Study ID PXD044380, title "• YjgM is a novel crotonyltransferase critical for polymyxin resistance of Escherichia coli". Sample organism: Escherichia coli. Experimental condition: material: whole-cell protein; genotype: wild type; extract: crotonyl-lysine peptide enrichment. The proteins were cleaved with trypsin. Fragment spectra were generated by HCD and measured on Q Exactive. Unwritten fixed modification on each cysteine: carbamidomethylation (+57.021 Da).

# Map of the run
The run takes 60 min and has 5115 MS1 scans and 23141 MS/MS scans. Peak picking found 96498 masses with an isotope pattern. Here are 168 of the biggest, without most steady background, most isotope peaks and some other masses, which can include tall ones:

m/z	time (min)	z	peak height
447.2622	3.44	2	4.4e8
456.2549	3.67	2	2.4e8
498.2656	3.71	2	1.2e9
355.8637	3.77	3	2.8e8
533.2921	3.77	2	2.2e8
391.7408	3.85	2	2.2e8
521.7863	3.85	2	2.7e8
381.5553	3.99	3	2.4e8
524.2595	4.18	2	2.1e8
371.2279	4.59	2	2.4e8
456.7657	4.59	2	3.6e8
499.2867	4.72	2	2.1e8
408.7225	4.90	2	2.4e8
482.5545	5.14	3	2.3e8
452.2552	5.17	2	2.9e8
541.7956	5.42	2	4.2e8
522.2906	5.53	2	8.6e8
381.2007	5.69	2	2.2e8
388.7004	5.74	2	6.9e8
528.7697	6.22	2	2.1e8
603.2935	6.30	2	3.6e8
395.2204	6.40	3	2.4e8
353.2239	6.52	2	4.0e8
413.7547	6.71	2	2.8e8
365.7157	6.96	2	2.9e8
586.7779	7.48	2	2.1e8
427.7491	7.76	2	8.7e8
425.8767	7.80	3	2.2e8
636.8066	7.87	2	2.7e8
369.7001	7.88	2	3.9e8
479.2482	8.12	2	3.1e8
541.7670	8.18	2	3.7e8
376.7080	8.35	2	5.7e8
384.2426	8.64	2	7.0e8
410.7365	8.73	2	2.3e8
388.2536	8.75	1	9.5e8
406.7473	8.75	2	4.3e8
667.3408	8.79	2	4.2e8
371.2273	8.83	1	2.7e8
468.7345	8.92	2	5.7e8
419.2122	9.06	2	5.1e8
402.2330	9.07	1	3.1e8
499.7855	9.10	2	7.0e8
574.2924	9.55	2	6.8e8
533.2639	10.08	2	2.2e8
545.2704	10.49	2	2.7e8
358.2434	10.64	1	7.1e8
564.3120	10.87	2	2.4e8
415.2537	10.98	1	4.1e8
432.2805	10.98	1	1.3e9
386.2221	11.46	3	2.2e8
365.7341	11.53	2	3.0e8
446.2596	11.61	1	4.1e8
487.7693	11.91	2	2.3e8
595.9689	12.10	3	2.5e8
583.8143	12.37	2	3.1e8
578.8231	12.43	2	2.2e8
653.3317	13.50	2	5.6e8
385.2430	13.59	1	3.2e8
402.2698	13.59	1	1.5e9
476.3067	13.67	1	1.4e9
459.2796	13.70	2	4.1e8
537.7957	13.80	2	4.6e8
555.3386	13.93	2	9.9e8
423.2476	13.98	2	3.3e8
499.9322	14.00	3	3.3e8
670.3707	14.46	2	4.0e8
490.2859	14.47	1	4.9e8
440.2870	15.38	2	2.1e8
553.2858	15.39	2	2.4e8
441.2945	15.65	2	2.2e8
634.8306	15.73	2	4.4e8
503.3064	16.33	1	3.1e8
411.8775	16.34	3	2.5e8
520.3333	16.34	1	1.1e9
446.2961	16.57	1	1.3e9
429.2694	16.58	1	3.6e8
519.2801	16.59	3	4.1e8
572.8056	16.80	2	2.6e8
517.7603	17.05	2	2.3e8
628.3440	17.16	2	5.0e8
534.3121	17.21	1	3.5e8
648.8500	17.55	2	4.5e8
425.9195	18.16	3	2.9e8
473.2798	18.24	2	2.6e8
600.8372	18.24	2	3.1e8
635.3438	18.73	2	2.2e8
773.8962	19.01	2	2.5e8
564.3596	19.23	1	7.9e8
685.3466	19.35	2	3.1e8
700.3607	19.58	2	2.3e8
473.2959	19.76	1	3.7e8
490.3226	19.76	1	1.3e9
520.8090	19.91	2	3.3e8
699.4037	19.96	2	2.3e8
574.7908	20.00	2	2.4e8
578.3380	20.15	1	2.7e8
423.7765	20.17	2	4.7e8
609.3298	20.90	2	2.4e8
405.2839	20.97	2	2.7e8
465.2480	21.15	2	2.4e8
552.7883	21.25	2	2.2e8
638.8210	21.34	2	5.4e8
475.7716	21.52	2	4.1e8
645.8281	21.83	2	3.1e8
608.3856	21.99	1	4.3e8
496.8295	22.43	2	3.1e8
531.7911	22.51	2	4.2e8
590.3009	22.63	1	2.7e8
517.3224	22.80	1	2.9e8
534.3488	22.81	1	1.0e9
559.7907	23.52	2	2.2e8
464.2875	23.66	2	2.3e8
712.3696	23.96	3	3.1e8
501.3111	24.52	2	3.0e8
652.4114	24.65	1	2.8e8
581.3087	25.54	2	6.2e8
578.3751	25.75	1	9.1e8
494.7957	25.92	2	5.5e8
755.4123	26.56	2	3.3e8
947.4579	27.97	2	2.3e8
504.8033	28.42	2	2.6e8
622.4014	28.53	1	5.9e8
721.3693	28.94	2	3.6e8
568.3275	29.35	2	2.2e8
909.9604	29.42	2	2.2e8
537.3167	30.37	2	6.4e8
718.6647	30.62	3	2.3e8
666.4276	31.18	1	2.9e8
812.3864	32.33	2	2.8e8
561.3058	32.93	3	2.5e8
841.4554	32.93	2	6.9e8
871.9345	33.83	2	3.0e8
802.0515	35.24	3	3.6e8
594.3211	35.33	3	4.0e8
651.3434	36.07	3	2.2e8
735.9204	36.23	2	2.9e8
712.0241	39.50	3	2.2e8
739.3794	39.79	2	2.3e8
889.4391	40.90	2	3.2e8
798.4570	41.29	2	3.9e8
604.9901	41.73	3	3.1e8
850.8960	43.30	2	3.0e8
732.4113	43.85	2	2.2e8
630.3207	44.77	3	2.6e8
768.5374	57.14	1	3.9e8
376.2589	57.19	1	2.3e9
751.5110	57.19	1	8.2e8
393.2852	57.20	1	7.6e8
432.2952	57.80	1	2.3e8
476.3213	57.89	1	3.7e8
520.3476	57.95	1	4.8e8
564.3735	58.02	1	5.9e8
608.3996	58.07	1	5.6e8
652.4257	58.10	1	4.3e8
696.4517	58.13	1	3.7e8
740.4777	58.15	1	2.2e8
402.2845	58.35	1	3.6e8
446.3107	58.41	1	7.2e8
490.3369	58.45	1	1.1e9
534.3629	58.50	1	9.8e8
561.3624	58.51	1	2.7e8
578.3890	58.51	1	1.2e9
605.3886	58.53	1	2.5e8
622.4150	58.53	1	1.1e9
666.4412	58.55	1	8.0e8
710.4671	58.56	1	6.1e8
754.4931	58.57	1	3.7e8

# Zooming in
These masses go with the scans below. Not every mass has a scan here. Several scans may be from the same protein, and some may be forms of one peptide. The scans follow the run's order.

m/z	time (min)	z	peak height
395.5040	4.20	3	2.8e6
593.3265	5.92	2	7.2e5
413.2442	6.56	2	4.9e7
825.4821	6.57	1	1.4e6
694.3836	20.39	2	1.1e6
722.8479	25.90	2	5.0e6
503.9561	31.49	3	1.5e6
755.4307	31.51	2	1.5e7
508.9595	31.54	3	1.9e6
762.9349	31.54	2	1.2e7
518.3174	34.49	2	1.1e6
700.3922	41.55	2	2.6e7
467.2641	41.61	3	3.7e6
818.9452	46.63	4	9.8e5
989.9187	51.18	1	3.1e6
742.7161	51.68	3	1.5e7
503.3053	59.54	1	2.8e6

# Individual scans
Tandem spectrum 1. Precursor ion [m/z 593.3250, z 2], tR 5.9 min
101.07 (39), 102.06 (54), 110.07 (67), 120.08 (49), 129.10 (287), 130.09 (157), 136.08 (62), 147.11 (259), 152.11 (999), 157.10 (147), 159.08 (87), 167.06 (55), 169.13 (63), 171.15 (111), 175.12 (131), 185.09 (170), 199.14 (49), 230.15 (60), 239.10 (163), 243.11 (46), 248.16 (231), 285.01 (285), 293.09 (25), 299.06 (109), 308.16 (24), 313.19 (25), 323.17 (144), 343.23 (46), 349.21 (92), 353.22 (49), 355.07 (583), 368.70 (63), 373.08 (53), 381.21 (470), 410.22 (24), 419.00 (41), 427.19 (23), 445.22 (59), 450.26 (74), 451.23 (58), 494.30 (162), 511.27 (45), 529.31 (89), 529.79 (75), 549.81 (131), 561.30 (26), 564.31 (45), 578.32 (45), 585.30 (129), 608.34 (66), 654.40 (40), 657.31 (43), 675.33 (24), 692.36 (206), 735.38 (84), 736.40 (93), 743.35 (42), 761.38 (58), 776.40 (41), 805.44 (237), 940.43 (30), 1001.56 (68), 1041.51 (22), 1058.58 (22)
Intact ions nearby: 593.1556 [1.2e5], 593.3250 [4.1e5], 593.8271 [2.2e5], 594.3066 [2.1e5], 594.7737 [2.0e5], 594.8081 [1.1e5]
Top candidate: unidentified

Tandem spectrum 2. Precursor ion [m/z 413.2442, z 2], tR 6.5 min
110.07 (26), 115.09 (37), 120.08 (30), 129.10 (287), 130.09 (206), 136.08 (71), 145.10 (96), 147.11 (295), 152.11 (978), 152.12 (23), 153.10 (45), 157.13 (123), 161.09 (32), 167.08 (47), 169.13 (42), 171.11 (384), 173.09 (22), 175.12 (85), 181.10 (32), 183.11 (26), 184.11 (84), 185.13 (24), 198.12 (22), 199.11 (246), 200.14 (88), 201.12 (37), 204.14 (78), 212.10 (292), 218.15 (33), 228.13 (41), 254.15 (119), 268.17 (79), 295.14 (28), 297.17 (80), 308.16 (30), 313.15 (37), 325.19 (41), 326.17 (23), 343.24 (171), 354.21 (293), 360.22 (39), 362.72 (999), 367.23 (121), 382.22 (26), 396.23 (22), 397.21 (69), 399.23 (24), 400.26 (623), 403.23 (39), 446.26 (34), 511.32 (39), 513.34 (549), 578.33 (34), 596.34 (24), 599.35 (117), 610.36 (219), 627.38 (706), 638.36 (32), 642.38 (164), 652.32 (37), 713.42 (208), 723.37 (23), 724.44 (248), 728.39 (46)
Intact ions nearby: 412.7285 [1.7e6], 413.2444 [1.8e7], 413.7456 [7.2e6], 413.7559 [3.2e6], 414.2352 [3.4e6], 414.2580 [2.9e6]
Top candidate: TPNLGK(cr)K [0.99]
From: DNA-directed RNA polymerase subunit alpha (rpoA, P0A7Z6)
Interpreted peaks:
m/z 147.11: y1
m/z 343.24: y2
m/z 400.26: y3
m/z 513.34: y4
m/z 627.38: y5
m/z 724.44: y6
m/z 362.72: y6²⁺
m/z 199.11: b2
m/z 313.15: b3
m/z 129.10: y1-H2O
m/z 130.09: y1-NH3
m/z 610.36: y5-NH3
m/z 354.21: y6-NH3²⁺
m/z 181.10: b2-H2O
m/z 295.14: b3-H2O
m/z 171.11: a2
m/z 184.11: internal PN-CO
m/z 200.14: internal NL-CO
m/z 212.10: internal PN
m/z 228.13: internal NL
m/z 254.15: internal GK(cr)
m/z 325.19: internal PNL
m/z 367.23: internal LGK(cr)
m/z 578.33: internal PNLGK(cr)

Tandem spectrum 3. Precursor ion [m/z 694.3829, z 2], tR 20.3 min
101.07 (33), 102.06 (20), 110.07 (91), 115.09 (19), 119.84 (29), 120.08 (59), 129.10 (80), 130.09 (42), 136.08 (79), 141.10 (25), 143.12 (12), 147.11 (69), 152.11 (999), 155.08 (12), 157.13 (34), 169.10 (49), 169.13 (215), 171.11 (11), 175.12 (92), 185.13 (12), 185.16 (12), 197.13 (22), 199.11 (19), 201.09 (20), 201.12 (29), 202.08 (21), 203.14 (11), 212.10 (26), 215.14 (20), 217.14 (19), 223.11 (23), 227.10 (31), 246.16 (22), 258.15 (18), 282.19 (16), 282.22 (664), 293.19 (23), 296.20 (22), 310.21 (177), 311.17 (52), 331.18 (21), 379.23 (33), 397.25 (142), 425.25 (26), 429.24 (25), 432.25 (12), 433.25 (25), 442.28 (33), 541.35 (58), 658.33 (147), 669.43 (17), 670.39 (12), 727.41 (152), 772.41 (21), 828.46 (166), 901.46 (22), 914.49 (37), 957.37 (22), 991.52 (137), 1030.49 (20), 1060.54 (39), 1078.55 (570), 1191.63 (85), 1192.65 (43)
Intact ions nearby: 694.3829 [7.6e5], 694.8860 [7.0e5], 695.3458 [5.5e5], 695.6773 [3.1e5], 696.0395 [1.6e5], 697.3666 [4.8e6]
Top candidate: not identified

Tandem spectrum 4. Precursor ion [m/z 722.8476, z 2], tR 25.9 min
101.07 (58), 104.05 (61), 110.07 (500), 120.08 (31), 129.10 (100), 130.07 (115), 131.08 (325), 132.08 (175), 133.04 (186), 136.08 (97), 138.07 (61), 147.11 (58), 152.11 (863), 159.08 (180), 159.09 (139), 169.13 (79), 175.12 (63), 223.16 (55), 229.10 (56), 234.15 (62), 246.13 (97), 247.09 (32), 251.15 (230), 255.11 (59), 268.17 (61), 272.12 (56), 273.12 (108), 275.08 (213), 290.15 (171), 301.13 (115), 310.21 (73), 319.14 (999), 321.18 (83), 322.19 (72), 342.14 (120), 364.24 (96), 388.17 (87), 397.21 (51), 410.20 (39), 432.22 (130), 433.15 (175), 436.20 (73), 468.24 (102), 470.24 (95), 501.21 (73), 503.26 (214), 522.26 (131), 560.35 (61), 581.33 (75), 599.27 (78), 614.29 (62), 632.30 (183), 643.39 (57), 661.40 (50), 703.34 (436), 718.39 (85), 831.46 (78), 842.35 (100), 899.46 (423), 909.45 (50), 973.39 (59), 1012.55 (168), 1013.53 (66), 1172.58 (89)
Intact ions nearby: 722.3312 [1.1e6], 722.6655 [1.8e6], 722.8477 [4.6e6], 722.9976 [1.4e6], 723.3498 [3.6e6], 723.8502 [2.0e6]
Top candidate: SANCLK(cr)AEAIHY [0.90]
From: DNA-directed RNA polymerase subunit alpha (rpoA, P0A7Z6)
Interpreted peaks:
m/z 319.14: y2
m/z 432.22: y3
m/z 503.26: y4
m/z 632.30: y5
m/z 703.34: y6
m/z 899.46: y7
m/z 1012.55: y8
m/z 1172.58: y9
m/z 159.08: b2
m/z 273.12: b3
m/z 433.15: b4
m/z 301.13: y2-H2O
m/z 614.29: y5-H2O
m/z 255.11: b3-H2O
m/z 131.08: a2
m/z 223.16: internal IH-CO
m/z 247.09: internal NC-CO
m/z 251.15: internal IH
m/z 268.17: internal K(cr)A
m/z 272.12: internal AEA
m/z 275.08: internal NC
m/z 310.21: internal LK(cr)
m/z 322.19: internal AIH
m/z 388.17: internal NCL
m/z 397.21: internal K(cr)AE
m/z 468.24: internal K(cr)AEA
m/z 470.24: internal CLK(cr)
m/z 110.07: immonium H
m/z 133.04: immonium C(cam)
m/z 136.08: immonium Y

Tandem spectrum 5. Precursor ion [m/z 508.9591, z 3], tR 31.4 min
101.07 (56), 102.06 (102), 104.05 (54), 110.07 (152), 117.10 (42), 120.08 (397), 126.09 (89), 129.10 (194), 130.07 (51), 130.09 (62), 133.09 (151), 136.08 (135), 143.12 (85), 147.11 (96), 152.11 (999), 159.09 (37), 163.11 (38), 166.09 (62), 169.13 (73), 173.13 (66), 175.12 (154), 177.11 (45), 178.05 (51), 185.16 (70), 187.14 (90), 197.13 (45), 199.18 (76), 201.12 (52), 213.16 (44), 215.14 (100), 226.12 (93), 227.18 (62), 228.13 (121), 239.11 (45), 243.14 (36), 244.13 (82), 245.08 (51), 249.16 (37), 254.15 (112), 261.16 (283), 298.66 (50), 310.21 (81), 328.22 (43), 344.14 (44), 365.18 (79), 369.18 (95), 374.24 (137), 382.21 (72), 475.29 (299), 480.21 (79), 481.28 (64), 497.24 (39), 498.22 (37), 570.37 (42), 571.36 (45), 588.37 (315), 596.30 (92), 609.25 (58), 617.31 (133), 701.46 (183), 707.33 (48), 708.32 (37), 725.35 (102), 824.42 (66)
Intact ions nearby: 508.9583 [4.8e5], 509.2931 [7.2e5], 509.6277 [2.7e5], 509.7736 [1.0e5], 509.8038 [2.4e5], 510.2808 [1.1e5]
Top candidate: VQGK(cr)DEVILTLNK [0.99]
From: DNA-directed RNA polymerase subunit alpha (rpoA, P0A7Z6)
Interpreted peaks:
m/z 147.11: y1
m/z 261.16: y2
m/z 374.24: y3
m/z 475.29: y4
m/z 588.37: y5
m/z 701.46: y6
m/z 228.13: b2
m/z 481.28: b4
m/z 596.30: b5
m/z 298.66: b5²⁺
m/z 725.35: b6
m/z 824.42: b7
m/z 129.10: y1-H2O
m/z 130.09: y1-NH3
m/z 243.14: y2-H2O
m/z 244.13: y2-NH3
m/z 570.37: y5-H2O
m/z 707.33: b6-H2O
m/z 708.32: b6-NH3
m/z 310.21: internal ILT-H2O
m/z 328.22: internal ILT
m/z 344.14: internal DEV
m/z 369.18: internal GK(cr)D
m/z 382.21: internal QGK(cr)
m/z 497.24: internal QGK(cr)D
m/z 101.07: immonium Q
m/z 102.06: immonium E

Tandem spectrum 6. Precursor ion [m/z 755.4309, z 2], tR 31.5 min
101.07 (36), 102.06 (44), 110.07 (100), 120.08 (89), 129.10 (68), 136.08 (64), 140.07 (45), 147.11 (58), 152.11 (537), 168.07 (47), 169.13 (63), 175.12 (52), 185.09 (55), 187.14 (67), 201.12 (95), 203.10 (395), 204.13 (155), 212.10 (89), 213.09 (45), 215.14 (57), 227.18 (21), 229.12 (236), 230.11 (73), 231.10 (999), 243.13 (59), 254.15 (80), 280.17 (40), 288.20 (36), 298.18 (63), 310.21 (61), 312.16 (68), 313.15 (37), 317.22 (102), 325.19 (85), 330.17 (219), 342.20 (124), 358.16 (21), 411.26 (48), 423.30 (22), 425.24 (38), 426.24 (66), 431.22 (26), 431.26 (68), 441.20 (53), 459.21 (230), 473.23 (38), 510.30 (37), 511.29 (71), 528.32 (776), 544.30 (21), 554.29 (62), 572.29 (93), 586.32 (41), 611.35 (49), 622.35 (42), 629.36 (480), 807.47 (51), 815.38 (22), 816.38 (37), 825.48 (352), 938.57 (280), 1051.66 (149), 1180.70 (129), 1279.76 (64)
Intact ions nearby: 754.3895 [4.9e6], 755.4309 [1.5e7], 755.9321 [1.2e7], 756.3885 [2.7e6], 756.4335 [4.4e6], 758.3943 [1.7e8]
Top candidate: TEVELLK(cr)TPNLGK [0.99]
From: DNA-directed RNA polymerase subunit alpha (rpoA, P0A7Z6)
Interpreted peaks:
m/z 147.11: y1
m/z 204.13: y2
m/z 317.22: y3
m/z 431.26: y4
m/z 528.32: y5
m/z 629.36: y6
m/z 825.48: y7
m/z 938.57: y8
m/z 1051.66: y9
m/z 1180.70: y10
m/z 1279.76: y11
m/z 231.10: b2
m/z 330.17: b3
m/z 459.21: b4
m/z 572.29: b5
m/z 129.10: y1-H2O
m/z 511.29: y5-NH3
m/z 611.35: y6-H2O
m/z 807.47: y7-H2O
m/z 213.09: b2-H2O
m/z 312.16: b3-H2O
m/z 441.20: b4-H2O
m/z 554.29: b5-H2O
m/z 203.10: a2
m/z 431.22: a4
m/z 544.30: a5
m/z 201.12: internal EV-CO
m/z 212.10: internal PN
m/z 215.14: internal EL-CO
m/z 227.18: internal LL
m/z 229.12: internal EV
m/z 243.13: internal EL
m/z 280.17: internal K(cr)T-H2O
m/z 298.18: internal K(cr)T
m/z 310.21: internal LK(cr)
m/z 313.15: internal TPN
m/z 325.19: internal PNL
m/z 342.20: internal VEL
m/z 358.16: internal EVE
m/z 411.26: internal LK(cr)T
m/z 423.30: internal LLK(cr)
m/z 426.24: internal TPNL
m/z 102.06: immonium E

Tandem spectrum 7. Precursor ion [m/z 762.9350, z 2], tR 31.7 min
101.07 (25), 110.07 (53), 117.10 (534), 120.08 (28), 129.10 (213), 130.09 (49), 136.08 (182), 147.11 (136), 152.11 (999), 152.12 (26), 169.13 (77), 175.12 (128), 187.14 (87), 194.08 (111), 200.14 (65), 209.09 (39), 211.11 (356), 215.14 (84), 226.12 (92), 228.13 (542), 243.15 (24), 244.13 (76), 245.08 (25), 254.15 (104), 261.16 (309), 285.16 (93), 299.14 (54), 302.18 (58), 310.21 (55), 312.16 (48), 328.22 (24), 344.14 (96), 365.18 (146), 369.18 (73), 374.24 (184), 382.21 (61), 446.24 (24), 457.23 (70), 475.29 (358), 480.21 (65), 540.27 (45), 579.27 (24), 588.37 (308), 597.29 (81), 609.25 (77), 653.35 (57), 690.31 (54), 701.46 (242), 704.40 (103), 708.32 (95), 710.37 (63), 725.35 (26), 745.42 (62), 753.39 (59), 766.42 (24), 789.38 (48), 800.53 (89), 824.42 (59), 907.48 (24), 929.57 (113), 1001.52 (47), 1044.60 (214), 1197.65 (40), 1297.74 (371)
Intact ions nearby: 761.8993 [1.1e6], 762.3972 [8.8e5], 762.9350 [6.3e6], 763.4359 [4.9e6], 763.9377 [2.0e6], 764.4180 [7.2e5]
The same neutral mass as scan 5, at another charge and at about the same time. The peaks in common include scan 5's b2, b7, y1, y2, y3, y4, y5 and y6.
Top candidate: VQGK(cr)DEVILTLNK [0.99]
From: DNA-directed RNA polymerase subunit alpha (rpoA, P0A7Z6)
Interpreted peaks:
m/z 147.11: y1
m/z 261.16: y2
m/z 374.24: y3
m/z 475.29: y4
m/z 588.37: y5
m/z 701.46: y6
m/z 800.53: y7
m/z 929.57: y8
m/z 1044.60: y9
m/z 1297.74: y11
m/z 228.13: b2
m/z 285.16: b3
m/z 824.42: b7
m/z 129.10: y1-H2O
m/z 130.09: y1-NH3
m/z 243.15: y2-H2O
m/z 244.13: y2-NH3
m/z 704.40: y12-H2O²⁺
m/z 211.11: b2-NH3
m/z 708.32: b6-NH3
m/z 200.14: a2
m/z 187.14: internal LT-CO
m/z 215.14: internal LT
m/z 245.08: internal DE
m/z 254.15: internal GK(cr)
m/z 310.21: internal ILT-H2O
m/z 312.16: internal K(cr)D
m/z 328.22: internal ILT
m/z 344.14: internal DEV
m/z 369.18: internal GK(cr)D
m/z 382.21: internal QGK(cr)
m/z 457.23: internal DEVI
m/z 540.27: internal K(cr)DEV
m/z 101.07: immonium Q

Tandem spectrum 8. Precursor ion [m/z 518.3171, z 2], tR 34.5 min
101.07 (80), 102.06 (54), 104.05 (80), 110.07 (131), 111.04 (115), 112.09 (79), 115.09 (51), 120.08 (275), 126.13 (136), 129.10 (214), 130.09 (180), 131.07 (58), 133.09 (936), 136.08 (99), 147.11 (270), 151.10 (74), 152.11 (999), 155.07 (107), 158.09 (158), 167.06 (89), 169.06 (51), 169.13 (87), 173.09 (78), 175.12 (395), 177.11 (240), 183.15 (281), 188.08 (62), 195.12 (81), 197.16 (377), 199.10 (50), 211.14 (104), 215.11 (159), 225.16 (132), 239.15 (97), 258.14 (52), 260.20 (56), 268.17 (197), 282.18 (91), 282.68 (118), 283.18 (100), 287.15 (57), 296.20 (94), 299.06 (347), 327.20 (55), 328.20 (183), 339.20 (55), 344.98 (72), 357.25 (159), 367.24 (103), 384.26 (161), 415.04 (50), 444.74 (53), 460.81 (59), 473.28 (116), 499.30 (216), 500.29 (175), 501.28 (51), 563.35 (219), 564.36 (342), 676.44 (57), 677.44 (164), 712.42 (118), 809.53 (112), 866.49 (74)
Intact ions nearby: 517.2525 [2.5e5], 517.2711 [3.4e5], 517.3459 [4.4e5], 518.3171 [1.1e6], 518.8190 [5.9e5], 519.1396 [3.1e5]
Top candidate: unassigned

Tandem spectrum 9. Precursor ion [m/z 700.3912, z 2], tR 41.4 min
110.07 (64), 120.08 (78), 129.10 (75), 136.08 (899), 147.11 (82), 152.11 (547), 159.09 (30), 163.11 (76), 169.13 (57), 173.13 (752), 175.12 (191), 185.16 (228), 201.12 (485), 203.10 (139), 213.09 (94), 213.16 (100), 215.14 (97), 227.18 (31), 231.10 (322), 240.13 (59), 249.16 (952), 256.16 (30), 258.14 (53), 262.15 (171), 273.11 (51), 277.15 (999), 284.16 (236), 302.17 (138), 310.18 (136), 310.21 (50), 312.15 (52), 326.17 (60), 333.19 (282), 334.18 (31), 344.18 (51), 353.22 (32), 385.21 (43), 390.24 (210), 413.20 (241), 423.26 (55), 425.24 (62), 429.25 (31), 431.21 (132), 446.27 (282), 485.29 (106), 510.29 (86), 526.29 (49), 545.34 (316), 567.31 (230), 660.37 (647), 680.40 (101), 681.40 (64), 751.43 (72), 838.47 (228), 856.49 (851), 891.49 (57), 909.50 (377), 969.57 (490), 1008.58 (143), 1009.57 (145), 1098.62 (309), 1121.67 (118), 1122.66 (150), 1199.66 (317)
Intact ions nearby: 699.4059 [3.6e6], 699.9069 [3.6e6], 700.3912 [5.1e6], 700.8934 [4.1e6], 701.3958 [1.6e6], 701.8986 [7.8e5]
Top candidate: SLTEIK(cr)DVLASR [0.99]
From: DNA-directed RNA polymerase subunit alpha (rpoA, P0A7Z6)
Interpreted peaks:
m/z 175.12: y1
m/z 262.15: y2
m/z 333.19: y3
m/z 446.27: y4
m/z 545.34: y5
m/z 660.37: y6
m/z 856.49: y7
m/z 969.57: y8
m/z 485.29: y8²⁺
m/z 1098.62: y9
m/z 1199.66: y10
m/z 201.12: b2
m/z 302.17: b3
m/z 431.21: b4
m/z 429.25: y4-NH3
m/z 284.16: b3-H2O
m/z 413.20: b4-H2O
m/z 526.29: b5-H2O
m/z 173.13: a2
m/z 185.16: internal VL-CO
m/z 203.10: internal TE-CO
m/z 213.09: internal TE-H2O
m/z 213.16: internal VL
m/z 215.14: internal LT
m/z 231.10: internal TE
m/z 310.21: internal IK(cr)
m/z 312.15: internal K(cr)D
m/z 326.17: internal LTE-H2O
m/z 344.18: internal LTE
m/z 425.24: internal IK(cr)D

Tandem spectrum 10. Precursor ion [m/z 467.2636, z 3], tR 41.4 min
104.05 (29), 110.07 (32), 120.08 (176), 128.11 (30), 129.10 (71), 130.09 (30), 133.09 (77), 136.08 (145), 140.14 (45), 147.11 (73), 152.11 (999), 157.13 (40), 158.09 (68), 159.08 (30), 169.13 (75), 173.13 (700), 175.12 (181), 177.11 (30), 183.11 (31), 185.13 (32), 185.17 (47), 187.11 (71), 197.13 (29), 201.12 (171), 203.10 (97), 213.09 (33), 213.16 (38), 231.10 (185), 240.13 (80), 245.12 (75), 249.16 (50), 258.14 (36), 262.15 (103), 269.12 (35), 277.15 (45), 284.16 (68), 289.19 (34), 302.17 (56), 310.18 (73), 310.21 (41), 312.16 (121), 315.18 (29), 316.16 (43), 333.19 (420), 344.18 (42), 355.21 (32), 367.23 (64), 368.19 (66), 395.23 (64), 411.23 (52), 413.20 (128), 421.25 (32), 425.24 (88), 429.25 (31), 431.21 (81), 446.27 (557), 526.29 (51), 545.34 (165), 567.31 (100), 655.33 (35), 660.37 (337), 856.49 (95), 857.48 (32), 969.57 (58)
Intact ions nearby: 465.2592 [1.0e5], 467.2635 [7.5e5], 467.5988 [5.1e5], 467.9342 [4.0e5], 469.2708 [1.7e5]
The same neutral mass as scan 9, at another charge and at about the same time. The peaks in common include that scan's y1, y2, y3, y4, y5, y6, y7 and y8.
Top candidate: SLTEIK(cr)DVLASR [0.99]
From: DNA-directed RNA polymerase subunit alpha (rpoA, P0A7Z6)
Interpreted peaks:
m/z 175.12: y1
m/z 262.15: y2
m/z 333.19: y3
m/z 446.27: y4
m/z 545.34: y5
m/z 660.37: y6
m/z 856.49: y7
m/z 969.57: y8
m/z 201.12: b2
m/z 302.17: b3
m/z 431.21: b4
m/z 158.09: y1-NH3
m/z 245.12: y2-NH3
m/z 315.18: y3-H2O
m/z 316.16: y3-NH3
m/z 429.25: y4-NH3
m/z 183.11: b2-H2O
m/z 284.16: b3-H2O
m/z 413.20: b4-H2O
m/z 526.29: b5-H2O
m/z 173.13: a2
m/z 157.13: internal LA-CO
m/z 159.08: internal AS
m/z 185.13: internal LA
m/z 185.17: internal VL-CO
m/z 203.10: internal TE-CO
m/z 213.09: internal TE-H2O
m/z 213.16: internal VL
m/z 231.10: internal TE
m/z 310.21: internal IK(cr)
m/z 312.16: internal K(cr)D
m/z 344.18: internal LTE
m/z 411.23: internal K(cr)DV
m/z 425.24: internal IK(cr)D

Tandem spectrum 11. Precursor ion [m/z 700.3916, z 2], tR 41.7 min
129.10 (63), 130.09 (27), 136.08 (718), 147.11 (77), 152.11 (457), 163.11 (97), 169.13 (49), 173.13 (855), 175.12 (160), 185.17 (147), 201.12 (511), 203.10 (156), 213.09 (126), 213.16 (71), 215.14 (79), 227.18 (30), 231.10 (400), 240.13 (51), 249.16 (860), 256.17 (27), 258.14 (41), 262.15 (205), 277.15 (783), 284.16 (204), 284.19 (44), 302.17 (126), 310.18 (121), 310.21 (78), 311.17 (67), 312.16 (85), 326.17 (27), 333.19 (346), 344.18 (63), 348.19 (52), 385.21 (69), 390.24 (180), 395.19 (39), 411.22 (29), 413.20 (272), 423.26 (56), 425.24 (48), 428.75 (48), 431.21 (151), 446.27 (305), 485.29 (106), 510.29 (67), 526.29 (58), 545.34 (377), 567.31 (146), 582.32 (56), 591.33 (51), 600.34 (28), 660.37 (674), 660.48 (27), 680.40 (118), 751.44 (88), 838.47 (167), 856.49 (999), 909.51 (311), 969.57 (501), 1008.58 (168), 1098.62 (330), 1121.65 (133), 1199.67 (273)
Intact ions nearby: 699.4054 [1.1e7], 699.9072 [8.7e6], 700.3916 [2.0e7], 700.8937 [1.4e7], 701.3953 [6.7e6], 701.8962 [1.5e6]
The same neutral mass as scan 10, at another charge and at about the same time. Shared peaks include scan 10's y1, y2, y3, y4, y5, y6, y7 and y8.
Top candidate: SLTEIK(cr)DVLASR [0.99]
From: DNA-directed RNA polymerase subunit alpha (rpoA, P0A7Z6)
Interpreted peaks:
m/z 175.12: y1
m/z 262.15: y2
m/z 333.19: y3
m/z 446.27: y4
m/z 545.34: y5
m/z 660.37: y6
m/z 856.49: y7
m/z 428.75: y7²⁺
m/z 969.57: y8
m/z 485.29: y8²⁺
m/z 1098.62: y9
m/z 1199.67: y10
m/z 600.34: y10²⁺
m/z 201.12: b2
m/z 302.17: b3
m/z 431.21: b4
m/z 591.33: y10-H2O²⁺
m/z 284.16: b3-H2O
m/z 413.20: b4-H2O
m/z 526.29: b5-H2O
m/z 173.13: a2
m/z 185.17: internal VL-CO
m/z 203.10: internal TE-CO
m/z 213.09: internal TE-H2O
m/z 213.16: internal VL
m/z 215.14: internal LT
m/z 231.10: internal TE
m/z 310.21: internal IK(cr)
m/z 312.16: internal K(cr)D
m/z 326.17: internal LTE-H2O
m/z 344.18: internal LTE
m/z 411.22: internal K(cr)DV
m/z 425.24: internal IK(cr)D

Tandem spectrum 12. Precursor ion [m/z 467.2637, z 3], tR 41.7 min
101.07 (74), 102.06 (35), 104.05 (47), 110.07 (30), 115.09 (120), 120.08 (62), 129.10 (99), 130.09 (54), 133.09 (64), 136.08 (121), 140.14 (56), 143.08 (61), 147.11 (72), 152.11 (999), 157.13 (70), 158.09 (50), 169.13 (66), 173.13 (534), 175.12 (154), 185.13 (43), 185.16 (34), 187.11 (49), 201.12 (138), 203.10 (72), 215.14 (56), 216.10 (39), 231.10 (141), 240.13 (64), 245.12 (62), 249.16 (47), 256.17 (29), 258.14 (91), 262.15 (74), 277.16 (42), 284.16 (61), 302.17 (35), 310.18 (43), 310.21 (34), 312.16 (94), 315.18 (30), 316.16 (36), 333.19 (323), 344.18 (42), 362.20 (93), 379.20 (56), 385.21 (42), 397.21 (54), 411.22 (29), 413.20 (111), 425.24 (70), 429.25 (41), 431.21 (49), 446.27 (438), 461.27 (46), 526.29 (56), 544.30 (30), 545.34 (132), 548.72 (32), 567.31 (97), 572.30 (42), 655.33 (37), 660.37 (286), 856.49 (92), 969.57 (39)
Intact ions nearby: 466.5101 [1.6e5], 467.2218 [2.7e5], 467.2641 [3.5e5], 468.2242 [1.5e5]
Same precursor as scan 10 and at about the same time. The peaks in common include that scan's y1, y2, y3, y4, y5, y6, y7 and y8.
Top candidate: SLTEIK(cr)DVLASR [0.99]
From: DNA-directed RNA polymerase subunit alpha (rpoA, P0A7Z6)
Interpreted peaks:
m/z 175.12: y1
m/z 262.15: y2
m/z 333.19: y3
m/z 446.27: y4
m/z 545.34: y5
m/z 660.37: y6
m/z 856.49: y7
m/z 969.57: y8
m/z 201.12: b2
m/z 302.17: b3
m/z 431.21: b4
m/z 544.30: b5
m/z 158.09: y1-NH3
m/z 245.12: y2-NH3
m/z 315.18: y3-H2O
m/z 316.16: y3-NH3
m/z 429.25: y4-NH3
m/z 284.16: b3-H2O
m/z 413.20: b4-H2O
m/z 526.29: b5-H2O
m/z 362.20: b6-NH3²⁺
m/z 173.13: a2
m/z 157.13: internal LA-CO
m/z 185.13: internal LA
m/z 203.10: internal TE-CO
m/z 215.14: internal LT
m/z 231.10: internal TE
m/z 310.21: internal IK(cr)
m/z 312.16: internal K(cr)D
m/z 344.18: internal LTE
m/z 411.22: internal K(cr)DV
m/z 425.24: internal IK(cr)D
m/z 102.06: immonium E

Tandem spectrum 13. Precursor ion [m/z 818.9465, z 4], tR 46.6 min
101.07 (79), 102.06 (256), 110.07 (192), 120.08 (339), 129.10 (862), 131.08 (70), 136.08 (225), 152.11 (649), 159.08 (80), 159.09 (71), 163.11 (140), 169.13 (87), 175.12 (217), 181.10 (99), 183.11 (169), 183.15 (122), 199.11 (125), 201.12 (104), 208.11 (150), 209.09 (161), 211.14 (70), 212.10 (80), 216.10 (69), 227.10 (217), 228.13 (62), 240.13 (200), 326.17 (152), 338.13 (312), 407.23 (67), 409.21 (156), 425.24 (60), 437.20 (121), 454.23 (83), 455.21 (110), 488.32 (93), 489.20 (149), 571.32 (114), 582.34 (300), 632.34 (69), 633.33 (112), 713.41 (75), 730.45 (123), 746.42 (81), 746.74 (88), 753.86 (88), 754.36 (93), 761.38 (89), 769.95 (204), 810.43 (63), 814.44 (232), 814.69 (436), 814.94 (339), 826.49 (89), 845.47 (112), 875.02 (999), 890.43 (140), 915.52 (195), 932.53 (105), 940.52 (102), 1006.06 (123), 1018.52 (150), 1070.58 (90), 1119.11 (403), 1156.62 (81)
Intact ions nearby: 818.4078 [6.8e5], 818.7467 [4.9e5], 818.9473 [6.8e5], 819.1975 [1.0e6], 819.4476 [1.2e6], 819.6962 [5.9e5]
Top candidate: QPEVK(cr)EEKPEFDPILLRPVDDLELTVR [0.90]
From: DNA-directed RNA polymerase subunit alpha (rpoA, P0A7Z6)
Interpreted peaks:
m/z 175.12: y1
m/z 488.32: y4
m/z 730.45: y6
m/z 845.47: y7
m/z 1156.62: y10
m/z 713.41: y12²⁺
m/z 769.95: y13²⁺
m/z 826.49: y14²⁺
m/z 875.02: y15²⁺
m/z 932.53: y16²⁺
m/z 1006.06: y17²⁺
m/z 1070.58: y18²⁺
m/z 1119.11: y19²⁺
m/z 940.52: y23³⁺
m/z 454.23: b4
m/z 208.11: b2-H2O
m/z 209.09: b2-NH3
m/z 338.13: b3-NH3
m/z 437.20: b4-NH3
m/z 632.34: b5-H2O
m/z 633.33: b5-NH3
m/z 761.38: b6-H2O
m/z 890.43: b7-H2O
m/z 1018.52: b8-H2O
m/z 753.86: b12-H2O²⁺
m/z 101.07: a1
m/z 814.44: precursor-H2O⁴⁺
m/z 814.69: precursor-NH3⁴⁺
m/z 183.11: internal TV-H2O
m/z 183.15: internal PI-CO
m/z 199.11: internal PE-CO
m/z 201.12: internal TV
m/z 211.14: internal PI
m/z 227.10: internal PE
m/z 326.17: internal K(cr)E
m/z 407.23: internal EVK(cr)-H2O
m/z 425.24: internal EVK(cr)
m/z 455.21: internal K(cr)EE
m/z 489.20: internal PEFD
m/z 102.06: immonium E
m/z 120.08: immonium F
m/z 754.36: b12-H2O²⁺ 13C
m/z 814.94: precursor-NH3⁴⁺ 13C

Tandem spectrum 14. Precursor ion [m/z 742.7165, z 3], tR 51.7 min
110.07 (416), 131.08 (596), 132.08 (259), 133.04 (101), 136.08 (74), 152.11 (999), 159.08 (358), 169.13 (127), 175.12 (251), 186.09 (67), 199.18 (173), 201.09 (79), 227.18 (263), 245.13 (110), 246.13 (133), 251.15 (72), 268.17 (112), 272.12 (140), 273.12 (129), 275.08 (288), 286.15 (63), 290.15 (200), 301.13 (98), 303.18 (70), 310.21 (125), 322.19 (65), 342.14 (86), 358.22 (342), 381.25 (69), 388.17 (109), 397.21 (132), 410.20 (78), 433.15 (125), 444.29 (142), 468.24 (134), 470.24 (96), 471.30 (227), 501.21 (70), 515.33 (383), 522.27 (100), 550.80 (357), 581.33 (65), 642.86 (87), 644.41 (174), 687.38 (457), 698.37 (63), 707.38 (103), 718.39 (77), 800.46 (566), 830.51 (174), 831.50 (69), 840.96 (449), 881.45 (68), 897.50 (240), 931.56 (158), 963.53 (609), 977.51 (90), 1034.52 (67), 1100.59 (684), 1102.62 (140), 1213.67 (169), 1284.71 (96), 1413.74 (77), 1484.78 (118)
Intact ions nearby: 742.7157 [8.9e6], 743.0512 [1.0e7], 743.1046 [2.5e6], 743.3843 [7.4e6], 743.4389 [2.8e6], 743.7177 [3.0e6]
Against scan 4, this peptide measures about 781.45 Da heavier. Shared peaks include scan 4's b2, b3 and b4. Shifted by that mass: that scan's y2 to 1100.59 (y9 here), y3 to 1213.67 (y10 here), y4 to 1284.71 (y11 here), y5 to 1413.74 (y12 here), y6 to 1484.78 (y13 here).
Top candidate: SANCLK(cr)AEAIHYIGDLVQR [0.99]
From: DNA-directed RNA polymerase subunit alpha (rpoA, P0A7Z6)
Interpreted peaks:
m/z 175.12: y1
m/z 303.18: y2
m/z 515.33: y4
m/z 687.38: y6
m/z 800.46: y7
m/z 963.53: y8
m/z 1100.59: y9
m/z 550.80: y9²⁺
m/z 1213.67: y10
m/z 1284.71: y11
m/z 642.86: y11²⁺
m/z 1413.74: y12
m/z 707.38: y12²⁺
m/z 1484.78: y13
m/z 840.96: y14²⁺
m/z 897.50: y15²⁺
m/z 977.51: y16²⁺
m/z 159.08: b2
m/z 273.12: b3
m/z 433.15: b4
m/z 286.15: y2-NH3
m/z 698.37: y12-H2O²⁺
m/z 131.08: a2
m/z 186.09: internal AN
m/z 201.09: internal AE
m/z 251.15: internal IH
m/z 268.17: internal K(cr)A
m/z 272.12: internal AEA
m/z 275.08: internal NC
m/z 301.13: internal HY
m/z 310.21: internal LK(cr)
m/z 322.19: internal AIH
m/z 381.25: internal LK(cr)A
m/z 388.17: internal NCL
m/z 397.21: internal K(cr)AE
m/z 468.24: internal K(cr)AEA
m/z 470.24: internal CLK(cr)
m/z 110.07: immonium H
m/z 133.04: immonium C(cam)
m/z 136.08: immonium Y

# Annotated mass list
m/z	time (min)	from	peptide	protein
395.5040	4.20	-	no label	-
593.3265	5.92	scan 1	no label	-
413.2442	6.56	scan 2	TPNLGK(cr)K	rpoA
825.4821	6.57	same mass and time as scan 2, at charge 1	TPNLGK(cr)K	rpoA
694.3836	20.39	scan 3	no label	-
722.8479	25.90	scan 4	SANCLK(cr)AEAIHY	rpoA
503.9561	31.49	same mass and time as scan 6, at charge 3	TEVELLK(cr)TPNLGK	rpoA
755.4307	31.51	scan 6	TEVELLK(cr)TPNLGK	rpoA
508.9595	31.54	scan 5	VQGK(cr)DEVILTLNK	rpoA
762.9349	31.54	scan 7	VQGK(cr)DEVILTLNK	rpoA
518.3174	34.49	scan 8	no label	-
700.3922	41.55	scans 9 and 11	SLTEIK(cr)DVLASR	rpoA
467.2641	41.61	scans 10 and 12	SLTEIK(cr)DVLASR	rpoA
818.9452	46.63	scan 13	QPEVK(cr)EEKPEFDPILLRPVDDLELTVR	rpoA
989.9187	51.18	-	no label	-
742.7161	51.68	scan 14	SANCLK(cr)AEAIHYIGDLVQR	rpoA
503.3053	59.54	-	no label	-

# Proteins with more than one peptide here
- Scans 2, 4, 5, 6, 7, 9, 10, 11, 12, 13 and 14: 7 peptides of DNA-directed RNA polymerase subunit alpha (rpoA, P0A7Z6). These scans cover residues 92-104 and 239-310 of its 329 residues.